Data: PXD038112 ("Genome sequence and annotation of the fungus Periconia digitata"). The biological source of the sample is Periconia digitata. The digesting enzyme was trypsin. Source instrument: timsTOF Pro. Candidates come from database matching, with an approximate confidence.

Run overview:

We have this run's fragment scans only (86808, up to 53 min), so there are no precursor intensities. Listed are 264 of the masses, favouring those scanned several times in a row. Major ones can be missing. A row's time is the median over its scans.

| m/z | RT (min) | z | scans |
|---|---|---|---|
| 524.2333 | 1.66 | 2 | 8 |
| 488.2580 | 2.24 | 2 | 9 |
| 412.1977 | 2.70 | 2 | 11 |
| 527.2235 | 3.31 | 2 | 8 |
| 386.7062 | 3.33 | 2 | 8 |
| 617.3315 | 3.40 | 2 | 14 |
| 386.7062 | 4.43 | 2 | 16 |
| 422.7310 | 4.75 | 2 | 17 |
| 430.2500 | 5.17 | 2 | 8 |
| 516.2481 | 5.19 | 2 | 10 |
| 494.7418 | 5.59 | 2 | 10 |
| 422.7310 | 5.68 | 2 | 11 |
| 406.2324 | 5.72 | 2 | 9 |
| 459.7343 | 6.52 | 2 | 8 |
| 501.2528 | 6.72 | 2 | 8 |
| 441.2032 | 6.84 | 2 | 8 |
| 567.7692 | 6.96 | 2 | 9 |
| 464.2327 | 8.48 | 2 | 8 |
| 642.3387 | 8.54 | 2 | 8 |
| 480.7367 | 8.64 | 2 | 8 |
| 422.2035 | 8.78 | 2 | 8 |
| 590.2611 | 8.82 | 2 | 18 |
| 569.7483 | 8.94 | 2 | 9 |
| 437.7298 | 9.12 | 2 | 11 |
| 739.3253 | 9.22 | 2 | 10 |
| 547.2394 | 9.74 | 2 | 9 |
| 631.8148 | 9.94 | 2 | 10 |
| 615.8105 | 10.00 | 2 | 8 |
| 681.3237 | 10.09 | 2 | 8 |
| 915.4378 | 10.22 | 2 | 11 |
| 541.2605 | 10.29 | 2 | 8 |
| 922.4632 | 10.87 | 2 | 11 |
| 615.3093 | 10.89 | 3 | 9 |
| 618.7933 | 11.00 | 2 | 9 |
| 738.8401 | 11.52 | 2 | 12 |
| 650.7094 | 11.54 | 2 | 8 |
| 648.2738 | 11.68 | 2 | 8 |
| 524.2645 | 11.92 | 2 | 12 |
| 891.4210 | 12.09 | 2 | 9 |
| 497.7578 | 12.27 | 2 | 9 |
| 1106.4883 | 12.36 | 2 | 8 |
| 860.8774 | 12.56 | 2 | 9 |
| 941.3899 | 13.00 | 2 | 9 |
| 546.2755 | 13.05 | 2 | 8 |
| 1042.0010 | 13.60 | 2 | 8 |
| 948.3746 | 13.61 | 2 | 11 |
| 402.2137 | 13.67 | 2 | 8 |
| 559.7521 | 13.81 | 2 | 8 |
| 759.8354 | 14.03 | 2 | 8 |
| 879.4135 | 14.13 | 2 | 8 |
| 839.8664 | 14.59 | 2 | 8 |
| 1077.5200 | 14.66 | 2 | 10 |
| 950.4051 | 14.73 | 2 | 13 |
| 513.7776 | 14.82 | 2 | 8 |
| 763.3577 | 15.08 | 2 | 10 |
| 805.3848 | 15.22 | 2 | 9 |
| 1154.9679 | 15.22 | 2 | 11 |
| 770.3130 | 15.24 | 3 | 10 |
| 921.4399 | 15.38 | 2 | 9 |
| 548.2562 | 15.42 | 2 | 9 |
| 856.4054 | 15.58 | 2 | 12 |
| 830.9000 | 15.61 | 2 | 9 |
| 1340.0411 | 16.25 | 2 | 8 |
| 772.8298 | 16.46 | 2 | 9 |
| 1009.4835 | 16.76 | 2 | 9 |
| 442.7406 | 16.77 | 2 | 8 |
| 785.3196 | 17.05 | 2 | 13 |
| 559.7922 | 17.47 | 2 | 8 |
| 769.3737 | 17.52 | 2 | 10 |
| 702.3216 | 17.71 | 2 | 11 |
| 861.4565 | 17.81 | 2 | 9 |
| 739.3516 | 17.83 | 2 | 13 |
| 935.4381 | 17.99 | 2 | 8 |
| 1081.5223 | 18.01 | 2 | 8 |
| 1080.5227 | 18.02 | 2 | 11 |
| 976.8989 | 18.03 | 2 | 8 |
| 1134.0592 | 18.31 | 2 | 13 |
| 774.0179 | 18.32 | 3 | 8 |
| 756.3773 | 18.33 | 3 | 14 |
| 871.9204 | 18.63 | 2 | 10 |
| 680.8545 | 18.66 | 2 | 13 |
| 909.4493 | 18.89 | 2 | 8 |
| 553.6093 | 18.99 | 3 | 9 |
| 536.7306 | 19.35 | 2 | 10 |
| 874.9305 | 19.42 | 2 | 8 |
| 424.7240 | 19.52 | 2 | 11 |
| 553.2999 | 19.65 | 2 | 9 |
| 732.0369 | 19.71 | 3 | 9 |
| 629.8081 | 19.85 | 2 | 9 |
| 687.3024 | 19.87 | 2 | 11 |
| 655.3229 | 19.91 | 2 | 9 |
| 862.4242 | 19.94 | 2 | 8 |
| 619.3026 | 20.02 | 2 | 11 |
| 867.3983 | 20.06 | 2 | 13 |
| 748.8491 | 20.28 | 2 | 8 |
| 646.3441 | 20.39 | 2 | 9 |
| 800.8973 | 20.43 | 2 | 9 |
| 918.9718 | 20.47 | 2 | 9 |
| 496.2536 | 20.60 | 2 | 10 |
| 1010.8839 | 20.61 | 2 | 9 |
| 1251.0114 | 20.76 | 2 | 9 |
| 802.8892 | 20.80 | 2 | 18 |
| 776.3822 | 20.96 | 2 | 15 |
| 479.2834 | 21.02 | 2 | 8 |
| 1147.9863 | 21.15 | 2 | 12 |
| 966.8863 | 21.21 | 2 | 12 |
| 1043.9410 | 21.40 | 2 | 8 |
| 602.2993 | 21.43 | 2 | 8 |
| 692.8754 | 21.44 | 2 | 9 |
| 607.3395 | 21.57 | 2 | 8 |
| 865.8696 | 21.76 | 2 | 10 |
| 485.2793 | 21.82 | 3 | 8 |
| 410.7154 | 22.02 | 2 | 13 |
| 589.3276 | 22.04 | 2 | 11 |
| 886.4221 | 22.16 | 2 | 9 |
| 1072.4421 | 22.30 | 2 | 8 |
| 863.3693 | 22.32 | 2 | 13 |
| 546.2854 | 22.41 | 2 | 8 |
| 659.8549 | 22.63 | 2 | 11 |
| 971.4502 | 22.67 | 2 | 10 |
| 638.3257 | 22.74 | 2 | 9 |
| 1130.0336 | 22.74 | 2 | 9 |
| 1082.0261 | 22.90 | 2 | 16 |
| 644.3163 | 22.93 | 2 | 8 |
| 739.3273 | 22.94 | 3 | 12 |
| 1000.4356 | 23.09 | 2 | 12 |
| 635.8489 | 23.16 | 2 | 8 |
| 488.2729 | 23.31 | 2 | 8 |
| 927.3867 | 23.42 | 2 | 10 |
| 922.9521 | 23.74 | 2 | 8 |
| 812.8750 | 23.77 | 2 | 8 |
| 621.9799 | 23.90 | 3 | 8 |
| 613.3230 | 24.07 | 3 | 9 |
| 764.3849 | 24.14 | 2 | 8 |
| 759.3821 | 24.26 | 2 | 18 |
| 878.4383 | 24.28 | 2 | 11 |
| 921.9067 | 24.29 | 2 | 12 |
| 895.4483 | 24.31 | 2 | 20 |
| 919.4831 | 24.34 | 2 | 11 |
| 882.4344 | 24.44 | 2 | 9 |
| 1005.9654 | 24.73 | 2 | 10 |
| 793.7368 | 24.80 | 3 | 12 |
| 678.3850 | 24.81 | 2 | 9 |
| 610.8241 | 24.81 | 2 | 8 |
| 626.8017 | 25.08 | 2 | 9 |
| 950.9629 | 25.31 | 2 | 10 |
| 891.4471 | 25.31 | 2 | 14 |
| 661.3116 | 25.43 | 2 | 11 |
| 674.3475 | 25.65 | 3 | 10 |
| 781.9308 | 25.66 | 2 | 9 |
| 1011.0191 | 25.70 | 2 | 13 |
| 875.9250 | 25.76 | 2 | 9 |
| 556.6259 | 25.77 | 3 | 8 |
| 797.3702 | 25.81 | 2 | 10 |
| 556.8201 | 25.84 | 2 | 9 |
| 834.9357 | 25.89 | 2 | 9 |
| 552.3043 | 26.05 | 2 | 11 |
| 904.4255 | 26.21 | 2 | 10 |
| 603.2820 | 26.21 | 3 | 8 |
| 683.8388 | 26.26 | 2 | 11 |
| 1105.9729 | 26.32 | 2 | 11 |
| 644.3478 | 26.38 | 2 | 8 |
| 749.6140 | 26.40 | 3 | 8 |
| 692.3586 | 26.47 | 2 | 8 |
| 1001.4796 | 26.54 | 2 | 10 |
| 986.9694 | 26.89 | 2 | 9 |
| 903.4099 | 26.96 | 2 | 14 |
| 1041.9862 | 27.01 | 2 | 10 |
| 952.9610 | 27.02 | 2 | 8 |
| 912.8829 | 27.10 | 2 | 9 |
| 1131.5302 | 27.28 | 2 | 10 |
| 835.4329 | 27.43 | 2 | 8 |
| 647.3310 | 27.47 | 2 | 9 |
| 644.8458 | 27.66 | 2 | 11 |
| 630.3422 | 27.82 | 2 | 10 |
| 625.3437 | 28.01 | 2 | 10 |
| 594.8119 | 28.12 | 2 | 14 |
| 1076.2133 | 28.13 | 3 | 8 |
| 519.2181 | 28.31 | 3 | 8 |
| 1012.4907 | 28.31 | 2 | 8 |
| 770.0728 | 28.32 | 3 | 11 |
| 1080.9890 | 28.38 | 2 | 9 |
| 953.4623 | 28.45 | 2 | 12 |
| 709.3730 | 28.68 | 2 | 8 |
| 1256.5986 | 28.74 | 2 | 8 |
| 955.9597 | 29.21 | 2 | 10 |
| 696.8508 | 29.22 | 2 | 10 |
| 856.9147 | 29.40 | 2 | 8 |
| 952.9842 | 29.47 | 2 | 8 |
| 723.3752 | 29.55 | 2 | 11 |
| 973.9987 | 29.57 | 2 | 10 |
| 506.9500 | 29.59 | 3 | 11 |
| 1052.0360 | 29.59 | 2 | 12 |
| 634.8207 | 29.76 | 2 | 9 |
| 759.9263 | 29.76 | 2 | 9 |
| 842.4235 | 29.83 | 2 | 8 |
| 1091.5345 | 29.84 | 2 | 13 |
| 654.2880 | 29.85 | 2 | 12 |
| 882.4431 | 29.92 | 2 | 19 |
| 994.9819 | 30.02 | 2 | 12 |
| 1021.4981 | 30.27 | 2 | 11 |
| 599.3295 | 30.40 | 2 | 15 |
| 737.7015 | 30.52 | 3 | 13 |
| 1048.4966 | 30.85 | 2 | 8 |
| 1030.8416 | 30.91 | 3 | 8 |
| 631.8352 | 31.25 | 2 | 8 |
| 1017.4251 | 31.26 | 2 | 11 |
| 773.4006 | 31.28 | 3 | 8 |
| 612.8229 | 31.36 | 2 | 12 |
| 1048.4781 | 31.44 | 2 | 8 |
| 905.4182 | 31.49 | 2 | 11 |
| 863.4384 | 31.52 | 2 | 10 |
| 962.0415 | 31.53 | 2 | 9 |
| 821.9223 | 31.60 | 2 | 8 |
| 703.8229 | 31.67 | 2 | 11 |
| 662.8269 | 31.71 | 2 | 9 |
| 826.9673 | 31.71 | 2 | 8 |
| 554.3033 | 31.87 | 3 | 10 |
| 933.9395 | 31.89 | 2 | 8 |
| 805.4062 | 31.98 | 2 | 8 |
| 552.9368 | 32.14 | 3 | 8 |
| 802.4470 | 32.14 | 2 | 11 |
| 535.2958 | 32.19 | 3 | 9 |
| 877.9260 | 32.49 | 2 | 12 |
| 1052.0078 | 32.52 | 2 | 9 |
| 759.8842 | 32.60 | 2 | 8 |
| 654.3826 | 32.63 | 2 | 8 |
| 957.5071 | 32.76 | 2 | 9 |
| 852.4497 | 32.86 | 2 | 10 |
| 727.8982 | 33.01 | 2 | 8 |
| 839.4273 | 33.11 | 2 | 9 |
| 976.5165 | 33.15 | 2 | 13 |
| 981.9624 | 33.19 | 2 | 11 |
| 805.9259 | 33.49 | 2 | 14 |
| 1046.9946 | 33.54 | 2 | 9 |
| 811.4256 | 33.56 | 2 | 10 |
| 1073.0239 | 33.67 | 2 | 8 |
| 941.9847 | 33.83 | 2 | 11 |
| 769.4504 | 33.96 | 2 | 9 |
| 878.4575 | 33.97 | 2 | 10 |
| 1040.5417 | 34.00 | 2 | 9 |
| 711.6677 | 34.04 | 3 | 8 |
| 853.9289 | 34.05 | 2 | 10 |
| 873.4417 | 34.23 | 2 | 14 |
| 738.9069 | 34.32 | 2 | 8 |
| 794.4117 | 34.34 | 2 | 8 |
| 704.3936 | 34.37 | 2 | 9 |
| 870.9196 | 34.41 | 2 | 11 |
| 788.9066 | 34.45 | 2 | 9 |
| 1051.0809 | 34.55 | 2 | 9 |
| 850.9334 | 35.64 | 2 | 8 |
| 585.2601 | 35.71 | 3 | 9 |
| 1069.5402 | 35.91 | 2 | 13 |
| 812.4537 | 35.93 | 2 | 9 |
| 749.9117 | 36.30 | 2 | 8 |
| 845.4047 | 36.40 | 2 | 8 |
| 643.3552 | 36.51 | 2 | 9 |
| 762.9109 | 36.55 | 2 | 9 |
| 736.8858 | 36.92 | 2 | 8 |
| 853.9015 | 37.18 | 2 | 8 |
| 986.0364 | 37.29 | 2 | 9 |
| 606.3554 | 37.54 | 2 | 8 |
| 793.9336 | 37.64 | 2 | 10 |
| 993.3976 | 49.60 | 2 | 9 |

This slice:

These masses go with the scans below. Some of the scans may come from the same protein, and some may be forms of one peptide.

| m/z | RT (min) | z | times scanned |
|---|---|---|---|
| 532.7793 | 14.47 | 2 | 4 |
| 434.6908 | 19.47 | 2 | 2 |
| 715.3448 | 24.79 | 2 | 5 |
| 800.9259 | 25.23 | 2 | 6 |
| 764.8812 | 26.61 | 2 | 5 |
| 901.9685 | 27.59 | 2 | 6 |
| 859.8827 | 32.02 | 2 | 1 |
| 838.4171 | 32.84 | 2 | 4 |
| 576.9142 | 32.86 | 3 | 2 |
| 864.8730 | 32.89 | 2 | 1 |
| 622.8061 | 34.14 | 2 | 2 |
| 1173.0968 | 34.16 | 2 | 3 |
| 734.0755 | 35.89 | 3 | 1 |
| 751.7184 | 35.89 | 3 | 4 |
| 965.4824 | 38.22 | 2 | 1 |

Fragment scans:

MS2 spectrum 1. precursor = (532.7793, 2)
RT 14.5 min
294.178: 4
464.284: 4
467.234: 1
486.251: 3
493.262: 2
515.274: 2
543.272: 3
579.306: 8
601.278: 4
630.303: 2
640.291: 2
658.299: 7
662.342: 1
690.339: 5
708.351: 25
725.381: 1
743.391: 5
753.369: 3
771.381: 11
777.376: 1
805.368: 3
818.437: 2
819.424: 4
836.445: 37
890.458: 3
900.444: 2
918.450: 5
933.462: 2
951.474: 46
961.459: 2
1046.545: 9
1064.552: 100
Fragment annotation:
| m/z | ion |
|---|---|
| 294.178 | y2 |
| 464.284 | y4 |
| 467.234 | y8-18^2 |
| 486.251 | b4 |
| 579.306 | y5 |
| 601.278 | b5 |
| 630.303 | a6 |
| 640.291 | b6-18 |
| 658.299 | b6 |
| 690.339 | y6-18 |
| 708.351 | y6 |
| 743.391 | a7 |
| 753.369 | b7-18 |
| 771.381 | b7 |
| 818.437 | y7-18 |
| 819.424 | y7-17 |
| 836.445 | y7 |
| 890.458 | a8 |
| 900.444 | b8-18 |
| 918.450 | b8 |
| 933.462 | y8-18 |
| 951.474 | y8 |
| 1064.552 | parent |
Candidate peptides:
1) LDKEDGIFK (prob. 0.99)
Source protein: AMP-activated protein kinase glycogen-binding domain-containing protein (PDIGIT_LOCUS15635, A0A9W4USU9)

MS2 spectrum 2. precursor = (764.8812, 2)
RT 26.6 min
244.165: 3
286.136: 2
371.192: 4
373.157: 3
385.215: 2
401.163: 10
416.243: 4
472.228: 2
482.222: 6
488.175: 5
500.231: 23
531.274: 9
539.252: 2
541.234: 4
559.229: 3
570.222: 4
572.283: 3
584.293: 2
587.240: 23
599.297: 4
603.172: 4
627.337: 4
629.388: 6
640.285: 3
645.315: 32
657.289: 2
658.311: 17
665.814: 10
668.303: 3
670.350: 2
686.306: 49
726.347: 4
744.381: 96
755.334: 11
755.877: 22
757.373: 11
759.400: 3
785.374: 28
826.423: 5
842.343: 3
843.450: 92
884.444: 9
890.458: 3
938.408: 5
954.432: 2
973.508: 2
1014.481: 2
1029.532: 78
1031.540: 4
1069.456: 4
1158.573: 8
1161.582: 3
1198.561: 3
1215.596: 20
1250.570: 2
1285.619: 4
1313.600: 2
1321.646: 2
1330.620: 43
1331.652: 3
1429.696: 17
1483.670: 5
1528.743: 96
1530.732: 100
Fragment annotation:
| m/z | ion |
|---|---|
| 244.165 | y2 |
| 371.192 | b4 |
| 401.163 | internal VDGE |
| 416.243 | y4 |
| 482.222 | b5-18 |
| 488.175 | internal DGEW |
| 500.231 | b5 |
| 531.274 | y5 |
| 599.297 | y11-18^2 |
| 645.315 | y6 |
| 658.311 | a6 |
| 665.814 | y12^2 |
| 668.303 | b6-18 |
| 686.306 | b6 |
| 744.381 | y7 |
| 755.877 | parent-18^2 |
| 785.374 | b7 |
| 826.423 | y8-17 |
| 843.450 | y8 |
| 884.444 | b8 |
| 1029.532 | y9 |
| 1158.573 | y10 |
| 1198.561 | y11-17 |
| 1215.596 | y11 |
| 1313.600 | y12-17 |
| 1330.620 | y12 |
| 1429.696 | y13 |
Candidate peptides:
1) VVDGEWVVNDTAPK (prob. 0.99)
Source protein: AMP-activated protein kinase glycogen-binding domain-containing protein (PDIGIT_LOCUS15635, A0A9W4USU9)

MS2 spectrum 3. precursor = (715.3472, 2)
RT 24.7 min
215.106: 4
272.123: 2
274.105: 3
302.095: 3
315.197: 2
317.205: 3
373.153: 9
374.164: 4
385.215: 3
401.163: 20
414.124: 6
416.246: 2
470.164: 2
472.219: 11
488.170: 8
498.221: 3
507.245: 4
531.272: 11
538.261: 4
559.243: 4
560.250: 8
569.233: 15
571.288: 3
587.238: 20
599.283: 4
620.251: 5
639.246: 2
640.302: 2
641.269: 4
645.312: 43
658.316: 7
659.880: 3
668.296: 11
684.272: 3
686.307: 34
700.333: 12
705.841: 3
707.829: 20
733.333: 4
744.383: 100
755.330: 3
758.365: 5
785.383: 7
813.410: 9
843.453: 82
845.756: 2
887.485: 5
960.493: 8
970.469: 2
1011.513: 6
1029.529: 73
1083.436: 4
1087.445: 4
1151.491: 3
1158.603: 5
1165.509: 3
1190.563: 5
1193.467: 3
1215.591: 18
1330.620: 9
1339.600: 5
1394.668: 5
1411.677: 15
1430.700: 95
Compared with scan 2, this peptide measures about 99.07 Da lighter. Shared peaks include scan 2's y4, y5, y6, y7, y8, y9, y11 and y12. Moved by the same mass: scan 2's b4 to 272.123 (b3 here), b5 to 401.163 (b4 here), b6 to 587.238 (b5 here), b7 to 686.307 (b6 here), b8 to 785.383 (b7 here).
Fragment annotation:
| m/z | ion |
|---|---|
| 215.106 | b2 |
| 272.123 | b3 |
| 302.095 | internal DGE |
| 315.197 | y3 |
| 401.163 | b4 |
| 416.246 | y4 |
| 472.219 | internal GEWV |
| 488.170 | internal DGEW |
| 531.272 | y5 |
| 559.243 | a5 |
| 569.233 | b5-18 |
| 587.238 | b5 |
| 599.283 | y11-18^2 |
| 645.312 | y6 |
| 658.316 | a6 |
| 668.296 | b6-18 |
| 686.307 | b6 |
| 744.383 | y7 |
| 785.383 | b7 |
| 843.453 | y8 |
| 1011.513 | y9-18 |
| 1029.529 | y9 |
| 1215.591 | y11 |
| 1330.620 | y12 |
Candidate peptides:
1) VDGEWVVNDTAPK (prob. 0.99)
Source protein: AMP-activated protein kinase glycogen-binding domain-containing protein (PDIGIT_LOCUS15635, A0A9W4USU9)

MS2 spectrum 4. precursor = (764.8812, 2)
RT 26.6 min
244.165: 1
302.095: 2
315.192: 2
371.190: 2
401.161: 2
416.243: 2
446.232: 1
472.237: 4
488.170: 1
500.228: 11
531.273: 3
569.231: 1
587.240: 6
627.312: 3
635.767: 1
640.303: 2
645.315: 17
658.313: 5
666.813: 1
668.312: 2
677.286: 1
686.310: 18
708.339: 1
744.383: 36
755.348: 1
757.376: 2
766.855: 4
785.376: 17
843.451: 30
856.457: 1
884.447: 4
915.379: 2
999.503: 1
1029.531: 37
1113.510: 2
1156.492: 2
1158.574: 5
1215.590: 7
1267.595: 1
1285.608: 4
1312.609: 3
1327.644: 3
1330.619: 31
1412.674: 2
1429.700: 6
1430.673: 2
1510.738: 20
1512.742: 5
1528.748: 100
The same precursor as scan 2 and at about the same time. Shared peaks include that scan's y6, y7, y8, y9, y10, y11, y12 and y13.
Fragment annotation:
| m/z | ion |
|---|---|
| 244.165 | y2 |
| 302.095 | internal DGE |
| 371.190 | b4 |
| 401.161 | internal VDGE |
| 416.243 | y4 |
| 472.237 | a5 |
| 500.228 | b5 |
| 531.273 | y5 |
| 627.312 | y6-18 |
| 645.315 | y6 |
| 658.313 | a6 |
| 686.310 | b6 |
| 744.383 | y7 |
| 785.376 | b7 |
| 843.451 | y8 |
| 884.447 | b8 |
| 1029.531 | y9 |
| 1113.510 | b10 |
| 1158.574 | y10 |
| 1215.590 | y11 |
| 1267.595 | b12-18 |
| 1285.608 | b12 |
| 1312.609 | y12-18 |
| 1330.619 | y12 |
| 1412.674 | y13-17 |
| 1429.700 | y13 |
| 1528.748 | parent |
Candidate peptides:
1) VVDGEWVVNDTAPK (prob. 0.99)
Source protein: AMP-activated protein kinase glycogen-binding domain-containing protein (PDIGIT_LOCUS15635, A0A9W4USU9)

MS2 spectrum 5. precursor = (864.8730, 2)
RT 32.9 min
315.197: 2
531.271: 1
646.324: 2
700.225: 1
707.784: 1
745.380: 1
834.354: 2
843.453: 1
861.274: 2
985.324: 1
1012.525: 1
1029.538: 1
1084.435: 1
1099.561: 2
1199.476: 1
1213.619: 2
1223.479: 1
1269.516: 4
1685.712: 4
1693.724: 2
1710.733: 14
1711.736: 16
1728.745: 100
Fragment annotation:
| m/z | ion |
|---|---|
| 315.197 | y3 |
| 531.271 | y5 |
| 700.225 | b6 |
| 843.453 | y8 |
| 1012.525 | y9-17 |
| 1029.538 | y9 |
| 1084.435 | b9 |
| 1728.745 | parent |
Candidate peptides:
1) FVVDGEWVVNDTAPK with an iron(III) ion in place of three protons (+52.911 Da); the site is not settled (prob. 0.40)
2) other (prob. 0.60)
Source protein: AMP-activated protein kinase glycogen-binding domain-containing protein (PDIGIT_LOCUS15635, A0A9W4USU9), if the peptide is right

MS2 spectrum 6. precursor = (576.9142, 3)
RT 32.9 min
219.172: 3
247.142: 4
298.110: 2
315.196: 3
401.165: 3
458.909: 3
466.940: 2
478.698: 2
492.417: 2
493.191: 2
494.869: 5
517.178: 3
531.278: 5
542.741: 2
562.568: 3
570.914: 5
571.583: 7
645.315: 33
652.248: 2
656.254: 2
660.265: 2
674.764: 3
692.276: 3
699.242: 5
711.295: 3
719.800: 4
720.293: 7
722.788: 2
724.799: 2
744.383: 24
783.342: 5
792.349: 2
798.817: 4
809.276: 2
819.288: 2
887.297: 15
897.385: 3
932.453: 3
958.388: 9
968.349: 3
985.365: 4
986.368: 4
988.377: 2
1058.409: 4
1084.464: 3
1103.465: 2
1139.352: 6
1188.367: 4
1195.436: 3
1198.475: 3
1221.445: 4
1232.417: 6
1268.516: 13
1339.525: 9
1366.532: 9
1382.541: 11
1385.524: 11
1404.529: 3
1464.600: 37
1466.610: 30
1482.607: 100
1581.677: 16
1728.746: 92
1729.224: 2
Relative to scan 2, the neutral mass is about 199.97 Da heavier. Shared peaks include scan 2's y5, y6 and y7. Shifted by that mass: scan 2's b7 to 985.365 (b8 here).
Fragment annotation:
| m/z | ion |
|---|---|
| 247.142 | b2 |
| 531.278 | y5 |
| 570.914 | parent-18^3 |
| 645.315 | y6 |
| 692.276 | y12^2 |
| 744.383 | y7 |
| 985.365 | b8 |
| 986.368 | b8 M+1 |
| 1198.475 | b10 |
| 1268.516 | y11 |
| 1464.600 | y13-18 |
| 1482.607 | y13 |
| 1581.677 | y14 |
| 1728.746 | parent |
Candidate peptides:
1) FVVDGEWVVNDTAPK + an iron(III) ion in place of three protons (+52.911 Da) (site open) (prob. 0.90)
Source protein: AMP-activated protein kinase glycogen-binding domain-containing protein (PDIGIT_LOCUS15635, A0A9W4USU9)

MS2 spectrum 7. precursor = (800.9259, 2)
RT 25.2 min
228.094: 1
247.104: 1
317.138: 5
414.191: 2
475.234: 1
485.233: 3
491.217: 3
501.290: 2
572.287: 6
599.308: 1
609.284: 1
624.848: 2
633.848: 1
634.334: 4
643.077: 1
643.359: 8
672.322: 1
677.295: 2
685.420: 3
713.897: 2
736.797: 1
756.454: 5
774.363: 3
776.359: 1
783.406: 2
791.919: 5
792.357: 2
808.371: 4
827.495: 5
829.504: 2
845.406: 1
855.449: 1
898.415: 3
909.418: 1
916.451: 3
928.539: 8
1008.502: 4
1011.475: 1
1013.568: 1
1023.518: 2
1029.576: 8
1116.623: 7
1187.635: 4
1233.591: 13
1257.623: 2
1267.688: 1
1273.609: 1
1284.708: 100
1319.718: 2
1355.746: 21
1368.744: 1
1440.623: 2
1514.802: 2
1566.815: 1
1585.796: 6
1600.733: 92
Fragment annotation:
| m/z | ion |
|---|---|
| 228.094 | b3-18 |
| 317.138 | b4 |
| 414.191 | b5 |
| 485.233 | b6 |
| 633.848 | y14-18^2 |
| 634.334 | y14-17^2 |
| 685.420 | y7 |
| 713.897 | y16^2 |
| 756.454 | y8 |
| 774.363 | b9 |
| 791.919 | parent-18^2 |
| 827.495 | y9 |
| 845.406 | b10 |
| 898.415 | b11-18 |
| 928.539 | y10 |
| 1029.576 | y11 |
| 1116.623 | y12 |
| 1267.688 | y14-17 |
| 1284.708 | y14 |
| 1355.746 | y15 |
Candidate peptides:
1) SSAAPASTTAALAASVPK (prob. 0.99)
Source protein: AMP-activated protein kinase glycogen-binding domain-containing protein (PDIGIT_LOCUS15635, A0A9W4USU9)

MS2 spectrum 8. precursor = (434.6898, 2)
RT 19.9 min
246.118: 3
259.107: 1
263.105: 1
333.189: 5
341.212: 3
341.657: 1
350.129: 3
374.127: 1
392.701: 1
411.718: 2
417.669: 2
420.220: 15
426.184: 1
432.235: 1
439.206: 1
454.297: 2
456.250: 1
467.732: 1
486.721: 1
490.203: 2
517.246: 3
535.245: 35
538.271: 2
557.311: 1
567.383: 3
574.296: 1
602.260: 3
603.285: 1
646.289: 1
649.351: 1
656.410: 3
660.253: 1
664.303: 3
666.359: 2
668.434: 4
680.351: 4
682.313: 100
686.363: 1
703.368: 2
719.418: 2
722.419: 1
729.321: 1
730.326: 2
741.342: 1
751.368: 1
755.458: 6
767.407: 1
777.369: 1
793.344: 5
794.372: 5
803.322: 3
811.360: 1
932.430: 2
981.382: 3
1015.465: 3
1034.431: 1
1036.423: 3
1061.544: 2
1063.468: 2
Fragment annotation:
| m/z | ion |
|---|---|
| 333.189 | y2 |
| 341.657 | y5^2 |
| 350.129 | internal FDS |
| 420.220 | y3 |
| 535.245 | y4 |
| 664.303 | y5-18 |
| 682.313 | y5 |
| 793.344 | y6-18 |
| 811.360 | y6 |
Candidate peptides:
1) GEFDSWK (prob. 0.99)
Source protein: AMP-activated protein kinase glycogen-binding domain-containing protein (PDIGIT_LOCUS15635, A0A9W4USU9)

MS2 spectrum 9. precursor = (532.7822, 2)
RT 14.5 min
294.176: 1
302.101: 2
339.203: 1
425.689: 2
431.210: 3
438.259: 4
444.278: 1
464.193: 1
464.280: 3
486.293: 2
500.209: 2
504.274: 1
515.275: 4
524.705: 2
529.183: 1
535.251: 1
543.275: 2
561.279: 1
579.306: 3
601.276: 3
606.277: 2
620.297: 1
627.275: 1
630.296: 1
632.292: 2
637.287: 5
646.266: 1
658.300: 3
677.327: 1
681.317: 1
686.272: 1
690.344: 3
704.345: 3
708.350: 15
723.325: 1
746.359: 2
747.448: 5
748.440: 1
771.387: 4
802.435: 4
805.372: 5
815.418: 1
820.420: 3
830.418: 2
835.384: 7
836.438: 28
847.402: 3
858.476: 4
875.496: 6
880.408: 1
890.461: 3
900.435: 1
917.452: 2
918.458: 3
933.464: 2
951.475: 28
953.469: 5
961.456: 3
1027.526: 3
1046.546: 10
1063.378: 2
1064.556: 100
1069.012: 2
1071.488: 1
The same precursor as scan 1 and at about the same time. Shared peaks include that scan's b7, b8, y2, y4, y5, y6, y7 and y8.
Fragment annotation:
| m/z | ion |
|---|---|
| 294.176 | y2 |
| 339.203 | b3-18 |
| 464.280 | y4 |
| 579.306 | y5 |
| 601.276 | b5 |
| 658.300 | b6 |
| 690.344 | y6-18 |
| 708.350 | y6 |
| 771.387 | b7 |
| 836.438 | y7 |
| 900.435 | b8-18 |
| 918.458 | b8 |
| 933.464 | y8-18 |
| 951.475 | y8 |
| 1064.556 | parent |
Candidate peptides:
1) LDKEDGIFK (prob. 0.99)
Source protein: AMP-activated protein kinase glycogen-binding domain-containing protein (PDIGIT_LOCUS15635, A0A9W4USU9)

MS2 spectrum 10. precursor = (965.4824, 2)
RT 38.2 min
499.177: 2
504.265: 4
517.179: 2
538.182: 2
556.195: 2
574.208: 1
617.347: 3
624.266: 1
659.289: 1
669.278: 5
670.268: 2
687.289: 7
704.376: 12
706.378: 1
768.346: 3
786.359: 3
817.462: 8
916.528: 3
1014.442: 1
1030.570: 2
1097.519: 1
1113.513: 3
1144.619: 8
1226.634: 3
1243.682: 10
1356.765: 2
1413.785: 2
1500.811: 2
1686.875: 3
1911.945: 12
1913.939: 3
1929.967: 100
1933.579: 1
Fragment annotation:
| m/z | ion |
|---|---|
| 499.177 | b5-18 |
| 504.265 | y4 |
| 556.195 | b6-18 |
| 574.208 | b6 |
| 617.347 | y5 |
| 669.278 | b7-18 |
| 670.268 | b7-17 |
| 687.289 | b7 |
| 704.376 | y6 |
| 768.346 | b8-18 |
| 786.359 | b8 |
| 817.462 | y7 |
| 916.528 | y8 |
| 1014.442 | b10 |
| 1030.570 | y9 |
| 1113.513 | b11 |
| 1144.619 | y10 |
| 1243.682 | y11 |
| 1356.765 | y12 |
| 1413.785 | y13 |
| 1500.811 | y14 |
| 1686.875 | y16 |
| 1929.967 | parent |
Candidate peptides:
1) ENDASGIVNNVLSLDEIK (prob. 0.99)
Source protein: AMP-activated protein kinase glycogen-binding domain-containing protein (PDIGIT_LOCUS15635, A0A9W4USU9)

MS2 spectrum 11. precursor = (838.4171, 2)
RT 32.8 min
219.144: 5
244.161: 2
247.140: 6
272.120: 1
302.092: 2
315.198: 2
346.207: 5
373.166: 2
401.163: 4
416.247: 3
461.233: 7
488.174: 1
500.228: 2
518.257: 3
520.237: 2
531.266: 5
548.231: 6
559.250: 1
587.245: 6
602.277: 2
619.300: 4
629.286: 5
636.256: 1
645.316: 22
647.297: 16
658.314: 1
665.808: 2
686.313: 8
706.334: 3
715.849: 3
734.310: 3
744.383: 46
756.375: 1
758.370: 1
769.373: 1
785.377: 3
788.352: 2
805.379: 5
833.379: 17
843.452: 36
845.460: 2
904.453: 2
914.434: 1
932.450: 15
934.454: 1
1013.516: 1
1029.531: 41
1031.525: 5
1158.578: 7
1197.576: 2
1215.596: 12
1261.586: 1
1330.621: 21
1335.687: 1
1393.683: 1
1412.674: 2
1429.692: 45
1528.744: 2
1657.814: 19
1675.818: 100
Against scan 6, this peptide measures about 52.90 Da lighter. Recurring here: scan 6's b2, y5, y6 and y7. Shifted by that mass: scan 6's b8 to 932.450, y11 to 1215.596, y13 to 1429.692, y14 to 1528.744.
Fragment annotation:
| m/z | ion |
|---|---|
| 219.144 | a2 |
| 244.161 | y2 |
| 247.140 | b2 |
| 272.120 | internal VDG |
| 315.198 | y3 |
| 346.207 | b3 |
| 401.163 | internal VDGE |
| 416.247 | y4 |
| 461.233 | b4 |
| 488.174 | internal DGEW |
| 518.257 | b5 |
| 531.266 | y5 |
| 619.300 | a6 |
| 629.286 | b6-18 |
| 645.316 | y6 |
| 647.297 | b6 |
| 665.808 | y12^2 |
| 706.334 | y13-18^2 |
| 744.383 | y7 |
| 756.375 | y14-17^2 |
| 805.379 | a7 |
| 833.379 | b7 |
| 843.452 | y8 |
| 904.453 | a8 |
| 914.434 | b8-18 |
| 932.450 | b8 |
| 1013.516 | b9-18 |
| 1029.531 | y9 |
| 1031.525 | b9 |
| 1158.578 | y10 |
| 1197.576 | y11-18 |
| 1215.596 | y11 |
| 1330.621 | y12 |
| 1412.674 | y13-17 |
| 1429.692 | y13 |
| 1528.744 | y14 |
| 1675.818 | parent |
Candidate peptides:
1) FVVDGEWVVNDTAPK (prob. 0.99)
Source protein: AMP-activated protein kinase glycogen-binding domain-containing protein (PDIGIT_LOCUS15635, A0A9W4USU9)

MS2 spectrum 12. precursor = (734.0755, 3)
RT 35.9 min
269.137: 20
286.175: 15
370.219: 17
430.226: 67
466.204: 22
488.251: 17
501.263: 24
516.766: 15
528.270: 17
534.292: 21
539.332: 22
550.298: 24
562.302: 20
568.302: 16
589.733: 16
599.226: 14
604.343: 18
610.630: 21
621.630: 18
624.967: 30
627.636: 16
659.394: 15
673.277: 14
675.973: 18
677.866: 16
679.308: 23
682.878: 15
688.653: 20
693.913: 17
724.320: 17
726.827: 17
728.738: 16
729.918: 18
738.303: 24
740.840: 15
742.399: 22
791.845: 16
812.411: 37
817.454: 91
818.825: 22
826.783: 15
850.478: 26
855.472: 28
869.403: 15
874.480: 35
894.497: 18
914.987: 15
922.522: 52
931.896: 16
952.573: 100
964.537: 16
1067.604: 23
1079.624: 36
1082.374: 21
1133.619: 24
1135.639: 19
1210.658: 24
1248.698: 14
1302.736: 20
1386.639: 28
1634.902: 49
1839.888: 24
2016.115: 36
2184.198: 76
Fragment annotation:
| m/z | ion |
|---|---|
| 286.175 | b3 |
| 430.226 | y4 |
| 501.263 | y5 |
| 562.302 | y11^2 |
| 682.878 | y14^2 |
| 742.399 | y7 |
| 817.454 | y17^2 |
| 855.472 | y8 |
| 922.522 | y19^2 |
| 964.537 | b11 |
| 1248.698 | b14 |
Candidate peptides:
1) VSVAPIPATAGLGNPIQLAPGEK (prob. 0.90)
Source protein: AMP-activated protein kinase glycogen-binding domain-containing protein (PDIGIT_LOCUS15635, A0A9W4USU9)

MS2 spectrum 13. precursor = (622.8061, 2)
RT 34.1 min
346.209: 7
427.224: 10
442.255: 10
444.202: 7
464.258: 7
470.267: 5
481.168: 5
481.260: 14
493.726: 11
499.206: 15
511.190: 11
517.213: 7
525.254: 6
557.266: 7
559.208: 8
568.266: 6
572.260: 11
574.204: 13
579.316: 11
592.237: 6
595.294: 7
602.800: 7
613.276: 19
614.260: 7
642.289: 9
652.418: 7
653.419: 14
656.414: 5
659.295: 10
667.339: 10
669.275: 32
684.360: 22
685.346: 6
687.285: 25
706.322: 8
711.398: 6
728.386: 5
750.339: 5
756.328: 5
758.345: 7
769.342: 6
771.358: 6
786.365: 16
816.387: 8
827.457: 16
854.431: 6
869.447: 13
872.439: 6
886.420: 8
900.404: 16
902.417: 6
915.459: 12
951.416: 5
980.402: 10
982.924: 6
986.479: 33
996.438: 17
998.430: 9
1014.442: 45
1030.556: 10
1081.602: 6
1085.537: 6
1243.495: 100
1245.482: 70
Against scan 10, the neutral mass is about 685.35 Da lighter. Recurring here: that scan's b6, b7, b8 and b10.
Fragment annotation:
| m/z | ion |
|---|---|
| 427.224 | internal VNNV |
| 574.204 | b6 |
| 659.295 | a7 |
| 669.275 | b7-18 |
| 687.285 | b7 |
| 711.398 | y7-17 |
| 769.342 | b8-17 |
| 786.365 | b8 |
| 900.404 | b9 |
| 996.438 | b10-18 |
| 1014.442 | b10 |
Candidate peptides:
1) ENDASGIVNNVL (prob. 0.75)
2) other (prob. 0.25)
Source protein: AMP-activated protein kinase glycogen-binding domain-containing protein (PDIGIT_LOCUS15635, A0A9W4USU9), if the peptide is right

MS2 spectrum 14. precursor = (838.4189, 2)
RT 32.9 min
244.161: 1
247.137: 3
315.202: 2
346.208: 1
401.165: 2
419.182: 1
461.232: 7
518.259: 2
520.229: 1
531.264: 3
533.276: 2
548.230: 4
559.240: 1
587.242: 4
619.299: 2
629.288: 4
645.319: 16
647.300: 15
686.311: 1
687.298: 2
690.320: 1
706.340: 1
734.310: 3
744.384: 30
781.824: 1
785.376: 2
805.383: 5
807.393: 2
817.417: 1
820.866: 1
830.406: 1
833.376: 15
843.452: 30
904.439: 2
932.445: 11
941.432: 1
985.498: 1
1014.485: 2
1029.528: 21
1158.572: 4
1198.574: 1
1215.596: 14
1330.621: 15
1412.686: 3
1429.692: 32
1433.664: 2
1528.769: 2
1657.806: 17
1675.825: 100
The same precursor as scan 11 and at about the same time. Recurring here: scan 11's y7, y8, y9, y10, y11, y12, y13 and y14.
Fragment annotation:
| m/z | ion |
|---|---|
| 244.161 | y2 |
| 315.202 | y3 |
| 346.208 | b3 |
| 401.165 | internal VDGE |
| 461.232 | b4 |
| 518.259 | b5 |
| 629.288 | b6-18 |
| 645.319 | y6 |
| 647.300 | b6 |
| 706.340 | y13-18^2 |
| 744.384 | y7 |
| 805.383 | a7 |
| 833.376 | b7 |
| 843.452 | y8 |
| 932.445 | b8 |
| 1029.528 | y9 |
| 1158.572 | y10 |
| 1198.574 | y11-17 |
| 1215.596 | y11 |
| 1330.621 | y12 |
| 1429.692 | y13 |
| 1528.769 | y14 |
| 1675.825 | parent |
Candidate peptides:
1) FVVDGEWVVNDTAPK (prob. 0.99)
Source protein: AMP-activated protein kinase glycogen-binding domain-containing protein (PDIGIT_LOCUS15635, A0A9W4USU9)

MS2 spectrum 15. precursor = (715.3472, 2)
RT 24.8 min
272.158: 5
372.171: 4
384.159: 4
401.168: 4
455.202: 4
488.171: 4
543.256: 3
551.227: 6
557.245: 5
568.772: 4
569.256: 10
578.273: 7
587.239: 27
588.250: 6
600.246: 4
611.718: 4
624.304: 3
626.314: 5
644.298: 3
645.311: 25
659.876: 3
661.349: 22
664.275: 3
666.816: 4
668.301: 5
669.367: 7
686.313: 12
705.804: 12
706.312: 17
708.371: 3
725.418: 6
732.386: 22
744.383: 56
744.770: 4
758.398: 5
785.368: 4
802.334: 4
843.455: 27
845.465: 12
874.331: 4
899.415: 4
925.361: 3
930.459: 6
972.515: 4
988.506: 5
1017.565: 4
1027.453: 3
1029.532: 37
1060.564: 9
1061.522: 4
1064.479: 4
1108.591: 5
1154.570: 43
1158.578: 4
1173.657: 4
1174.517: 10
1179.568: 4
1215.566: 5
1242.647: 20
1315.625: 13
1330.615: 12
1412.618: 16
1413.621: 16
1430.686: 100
The same precursor as scan 3 and at about the same time. Recurring here: that scan's b5, b6, b7, y6, y7, y8, y9 and y12.
Fragment annotation:
| m/z | ion |
|---|---|
| 401.168 | b4 |
| 488.171 | internal DGEW |
| 587.239 | b5 |
| 645.311 | y6 |
| 668.301 | b6-18 |
| 686.313 | b6 |
| 744.383 | y7 |
| 785.368 | b7 |
| 843.455 | y8 |
| 899.415 | b8 |
| 1029.532 | y9 |
| 1158.578 | y10 |
| 1330.615 | y12 |
Candidate peptides:
1) VDGEWVVNDTAPK (prob. 0.99)
Source protein: AMP-activated protein kinase glycogen-binding domain-containing protein (PDIGIT_LOCUS15635, A0A9W4USU9)

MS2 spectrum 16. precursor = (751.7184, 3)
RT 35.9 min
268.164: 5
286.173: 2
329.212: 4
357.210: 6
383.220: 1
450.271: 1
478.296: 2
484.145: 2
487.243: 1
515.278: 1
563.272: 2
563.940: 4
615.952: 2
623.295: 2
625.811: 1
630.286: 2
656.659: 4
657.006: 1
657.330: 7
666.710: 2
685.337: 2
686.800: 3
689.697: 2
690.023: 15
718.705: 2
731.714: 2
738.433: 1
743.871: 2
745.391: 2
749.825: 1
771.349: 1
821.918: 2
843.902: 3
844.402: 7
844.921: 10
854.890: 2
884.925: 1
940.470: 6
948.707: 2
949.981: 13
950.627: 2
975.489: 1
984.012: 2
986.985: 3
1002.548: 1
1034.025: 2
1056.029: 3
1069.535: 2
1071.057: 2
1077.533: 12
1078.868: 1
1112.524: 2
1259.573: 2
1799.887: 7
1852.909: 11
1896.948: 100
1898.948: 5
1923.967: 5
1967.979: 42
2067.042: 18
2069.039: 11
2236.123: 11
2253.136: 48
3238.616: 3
Fragment annotation: no ion series assigned
Candidate peptides: unassigned

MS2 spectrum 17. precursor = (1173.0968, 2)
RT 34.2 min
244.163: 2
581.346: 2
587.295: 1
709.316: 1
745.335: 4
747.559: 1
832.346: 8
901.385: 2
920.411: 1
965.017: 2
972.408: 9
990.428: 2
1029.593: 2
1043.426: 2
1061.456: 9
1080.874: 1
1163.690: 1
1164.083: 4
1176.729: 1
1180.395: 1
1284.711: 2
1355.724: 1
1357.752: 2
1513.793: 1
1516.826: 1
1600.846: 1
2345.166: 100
Relative to scan 7, the neutral mass is about 744.34 Da heavier. Recurring here: that scan's y11, y14 and y15. Shifted by that mass: scan 7's b4 to 1061.456 (b11 here).
Fragment annotation:
| m/z | ion |
|---|---|
| 244.163 | y2 |
| 745.335 | b7 |
| 901.385 | b9-18 |
| 965.017 | y21^2 |
| 972.408 | b10-18 |
| 990.428 | b10 |
| 1029.593 | y11 |
| 1061.456 | b11 |
| 1164.083 | parent-18^2 |
| 1284.711 | y14 |
| 1355.724 | y15 |
| 1513.793 | y17 |
| 1600.846 | y18 |
| 2345.166 | parent |
Candidate peptides:
1) DDSVNTLSSAAPASTTAALAASVPK (prob. 0.90)
Source protein: AMP-activated protein kinase glycogen-binding domain-containing protein (PDIGIT_LOCUS15635, A0A9W4USU9)

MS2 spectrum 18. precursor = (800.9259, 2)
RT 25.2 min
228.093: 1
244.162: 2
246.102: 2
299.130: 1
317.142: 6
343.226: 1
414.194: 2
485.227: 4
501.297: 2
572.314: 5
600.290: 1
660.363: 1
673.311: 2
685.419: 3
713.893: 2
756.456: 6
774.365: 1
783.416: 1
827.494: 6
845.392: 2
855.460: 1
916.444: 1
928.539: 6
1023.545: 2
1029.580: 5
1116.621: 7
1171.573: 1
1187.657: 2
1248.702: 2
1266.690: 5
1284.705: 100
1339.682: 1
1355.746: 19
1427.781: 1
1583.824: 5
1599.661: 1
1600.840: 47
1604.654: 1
The same precursor as scan 7 and at about the same time. Recurring here: scan 7's y8, y9, y10, y11, y12, y14, y15 and y16^2.
Fragment annotation:
| m/z | ion |
|---|---|
| 228.093 | b3-18 |
| 244.162 | y2 |
| 246.102 | b3 |
| 299.130 | b4-18 |
| 317.142 | b4 |
| 343.226 | y3 |
| 414.194 | b5 |
| 485.227 | b6 |
| 501.297 | y5 |
| 673.311 | b8 |
| 685.419 | y7 |
| 713.893 | y16^2 |
| 756.456 | y8 |
| 774.365 | b9 |
| 827.494 | y9 |
| 845.392 | b10 |
| 916.444 | b11 |
| 928.539 | y10 |
| 1029.580 | y11 |
| 1116.621 | y12 |
| 1171.573 | b14 |
| 1187.657 | y13 |
| 1266.690 | y14-18 |
| 1284.705 | y14 |
| 1339.682 | b16-18 |
| 1355.746 | y15 |
| 1600.840 | parent |
Candidate peptides:
1) SSAAPASTTAALAASVPK (prob. 0.99)
Source protein: AMP-activated protein kinase glycogen-binding domain-containing protein (PDIGIT_LOCUS15635, A0A9W4USU9)

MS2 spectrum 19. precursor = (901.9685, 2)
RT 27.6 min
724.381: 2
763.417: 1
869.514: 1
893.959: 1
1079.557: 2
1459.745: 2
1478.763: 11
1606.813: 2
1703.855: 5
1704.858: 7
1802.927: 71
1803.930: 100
Fragment annotation:
| m/z | ion |
|---|---|
| 724.381 | b7 |
| 763.417 | y7 |
| 1079.557 | y10 |
| 1459.745 | y14-18 |
| 1606.813 | y15 |
| 1703.855 | y16 |
| 1704.858 | y16 M+1 |
| 1802.927 | parent |
| 1803.930 | parent M+1 |
Candidate peptides:
1) VPEPSTLTTNTIDSTVK (prob. 0.90)
Source protein: AMP-activated protein kinase glycogen-binding domain-containing protein (PDIGIT_LOCUS15635, A0A9W4USU9)

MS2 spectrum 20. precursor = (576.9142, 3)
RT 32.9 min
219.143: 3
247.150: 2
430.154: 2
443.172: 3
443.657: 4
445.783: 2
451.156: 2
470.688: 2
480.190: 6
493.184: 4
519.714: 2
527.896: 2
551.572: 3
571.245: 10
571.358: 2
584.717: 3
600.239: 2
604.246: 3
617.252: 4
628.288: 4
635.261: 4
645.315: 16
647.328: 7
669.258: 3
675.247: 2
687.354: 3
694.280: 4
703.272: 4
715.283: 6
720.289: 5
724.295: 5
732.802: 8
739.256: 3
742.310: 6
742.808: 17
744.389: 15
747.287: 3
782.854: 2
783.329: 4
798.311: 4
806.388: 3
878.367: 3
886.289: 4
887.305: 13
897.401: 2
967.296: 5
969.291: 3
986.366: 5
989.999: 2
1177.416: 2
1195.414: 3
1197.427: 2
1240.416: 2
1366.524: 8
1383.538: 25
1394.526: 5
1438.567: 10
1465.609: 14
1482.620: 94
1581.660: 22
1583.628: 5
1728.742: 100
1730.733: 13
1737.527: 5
Fragment annotation:
| m/z | ion |
|---|---|
| 527.896 | y14^3 |
| 571.245 | parent-17^3 |
| 628.288 | y6-17 |
| 645.315 | y6 |
| 732.802 | y13-18^2 |
| 744.389 | y7 |
| 886.289 | b7 |
| 1366.524 | y12-17 |
| 1383.538 | y12 |
| 1465.609 | y13-17 |
| 1482.620 | y13 |
| 1581.660 | y14 |
| 1728.742 | parent |
Candidate peptides:
1) FVVDGEWVVNDTAPK, carrying an iron(III) ion in place of three protons (+52.911 Da) at an undetermined site (prob. 0.40)
2) other (prob. 0.60)
Source protein: AMP-activated protein kinase glycogen-binding domain-containing protein (PDIGIT_LOCUS15635, A0A9W4USU9), if the peptide is right

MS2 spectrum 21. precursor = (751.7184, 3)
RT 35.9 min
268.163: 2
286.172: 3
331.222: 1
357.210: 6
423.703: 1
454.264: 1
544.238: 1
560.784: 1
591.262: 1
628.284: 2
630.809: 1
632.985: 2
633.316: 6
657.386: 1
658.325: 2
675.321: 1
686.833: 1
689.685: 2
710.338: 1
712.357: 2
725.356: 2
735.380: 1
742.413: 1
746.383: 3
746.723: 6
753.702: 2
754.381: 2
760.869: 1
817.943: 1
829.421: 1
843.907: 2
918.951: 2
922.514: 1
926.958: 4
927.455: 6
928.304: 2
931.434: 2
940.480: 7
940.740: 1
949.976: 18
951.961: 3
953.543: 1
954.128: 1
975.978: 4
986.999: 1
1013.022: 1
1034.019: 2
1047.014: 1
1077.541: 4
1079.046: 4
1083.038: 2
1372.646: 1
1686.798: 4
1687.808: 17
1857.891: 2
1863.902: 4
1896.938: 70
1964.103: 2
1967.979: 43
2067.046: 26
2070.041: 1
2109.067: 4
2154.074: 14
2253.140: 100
Fragment annotation: no ion series assigned
Candidate peptides: none found

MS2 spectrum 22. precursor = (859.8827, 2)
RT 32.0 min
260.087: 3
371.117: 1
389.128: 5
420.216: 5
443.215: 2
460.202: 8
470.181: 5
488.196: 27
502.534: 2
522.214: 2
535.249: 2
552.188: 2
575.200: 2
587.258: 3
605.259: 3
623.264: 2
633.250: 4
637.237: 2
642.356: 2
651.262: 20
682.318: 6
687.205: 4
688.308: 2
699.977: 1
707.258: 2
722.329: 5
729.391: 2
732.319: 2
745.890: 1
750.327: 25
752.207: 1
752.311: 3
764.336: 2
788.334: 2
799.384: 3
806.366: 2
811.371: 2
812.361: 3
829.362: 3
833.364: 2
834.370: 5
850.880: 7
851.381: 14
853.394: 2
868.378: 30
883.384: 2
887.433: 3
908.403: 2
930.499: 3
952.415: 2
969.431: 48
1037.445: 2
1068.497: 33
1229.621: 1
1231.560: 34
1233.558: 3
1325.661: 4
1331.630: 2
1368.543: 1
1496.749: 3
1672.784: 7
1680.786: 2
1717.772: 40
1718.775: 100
Against scan 8, this peptide measures about 850.39 Da heavier. Shared peaks include scan 8's y3, y4, y5 and y6.
Fragment annotation:
| m/z | ion |
|---|---|
| 260.087 | b3 |
| 371.117 | b4-18 |
| 389.128 | b4 |
| 420.216 | y3 |
| 460.202 | a5 |
| 470.181 | b5-18 |
| 488.196 | b5 |
| 535.249 | y4 |
| 623.264 | a6 |
| 633.250 | b6-18 |
| 651.262 | b6 |
| 682.318 | y5 |
| 722.329 | a7 |
| 732.319 | b7-18 |
| 750.327 | b7 |
| 811.371 | y6 |
| 833.364 | b8-18 |
| 850.880 | parent-18^2 |
| 851.381 | b8 |
| 868.378 | y7 |
| 908.403 | b9 |
| 952.415 | y8-17 |
| 969.431 | y8 |
| 1037.445 | b10 |
| 1068.497 | y9 |
| 1231.560 | y10 |
| 1368.543 | b13-18 |
Candidate peptides:
1) SGDEVYVTGEFDSWK (prob. 0.99)
Source protein: AMP-activated protein kinase glycogen-binding domain-containing protein (PDIGIT_LOCUS15635, A0A9W4USU9)

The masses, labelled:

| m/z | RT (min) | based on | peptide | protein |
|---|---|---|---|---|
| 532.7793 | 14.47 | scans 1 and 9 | LDKEDGIFK | AMP-activated protein kinase glycogen-binding domain-containing protein (A0A9W4USU9) |
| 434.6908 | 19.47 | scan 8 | GEFDSWK | AMP-activated protein kinase glycogen-binding domain-containing protein (A0A9W4USU9) |
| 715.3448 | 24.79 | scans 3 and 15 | VDGEWVVNDTAPK | AMP-activated protein kinase glycogen-binding domain-containing protein (A0A9W4USU9) |
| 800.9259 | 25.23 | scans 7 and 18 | SSAAPASTTAALAASVPK | AMP-activated protein kinase glycogen-binding domain-containing protein (A0A9W4USU9) |
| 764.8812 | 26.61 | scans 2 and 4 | VVDGEWVVNDTAPK | AMP-activated protein kinase glycogen-binding domain-containing protein (A0A9W4USU9) |
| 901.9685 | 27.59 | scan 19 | VPEPSTLTTNTIDSTVK | AMP-activated protein kinase glycogen-binding domain-containing protein (A0A9W4USU9) |
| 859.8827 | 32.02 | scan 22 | SGDEVYVTGEFDSWK | AMP-activated protein kinase glycogen-binding domain-containing protein (A0A9W4USU9) |
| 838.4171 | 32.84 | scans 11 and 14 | FVVDGEWVVNDTAPK | AMP-activated protein kinase glycogen-binding domain-containing protein (A0A9W4USU9) |
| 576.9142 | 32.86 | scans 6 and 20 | FVVDGEWVVNDTAPK with an iron(III) ion in place of three protons (+52.911 Da) (unlocalised) | AMP-activated protein kinase glycogen-binding domain-containing protein (A0A9W4USU9) |
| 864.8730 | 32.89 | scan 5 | FVVDGEWVVNDTAPK with an iron(III) ion in place of three protons (+52.911 Da); the site is not settled (only a guess) | AMP-activated protein kinase glycogen-binding domain-containing protein (A0A9W4USU9), if the peptide is right |
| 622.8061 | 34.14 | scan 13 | ENDASGIVNNVL (uncertain) | AMP-activated protein kinase glycogen-binding domain-containing protein (A0A9W4USU9), if the peptide is right |
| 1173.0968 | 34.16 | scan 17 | DDSVNTLSSAAPASTTAALAASVPK | AMP-activated protein kinase glycogen-binding domain-containing protein (A0A9W4USU9) |
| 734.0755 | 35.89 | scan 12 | VSVAPIPATAGLGNPIQLAPGEK | AMP-activated protein kinase glycogen-binding domain-containing protein (A0A9W4USU9) |
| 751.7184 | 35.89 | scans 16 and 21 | unknown | - |
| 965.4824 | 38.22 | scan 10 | ENDASGIVNNVLSLDEIK | AMP-activated protein kinase glycogen-binding domain-containing protein (A0A9W4USU9) |

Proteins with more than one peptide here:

- Scans 1, 2, 3, 4, 6, 7, 8, 9, 10, 11, 12, 14, 15, 17, 18, 19 and 22: 11 peptides of AMP-activated protein kinase glycogen-binding domain-containing protein (PDIGIT_LOCUS15635, A0A9W4USU9). These scans cover residues 134-148, 153-161, 175-232, 295-311 and 321-343 of its 845 residues. Scans 5, 13 and 20 may belong here too.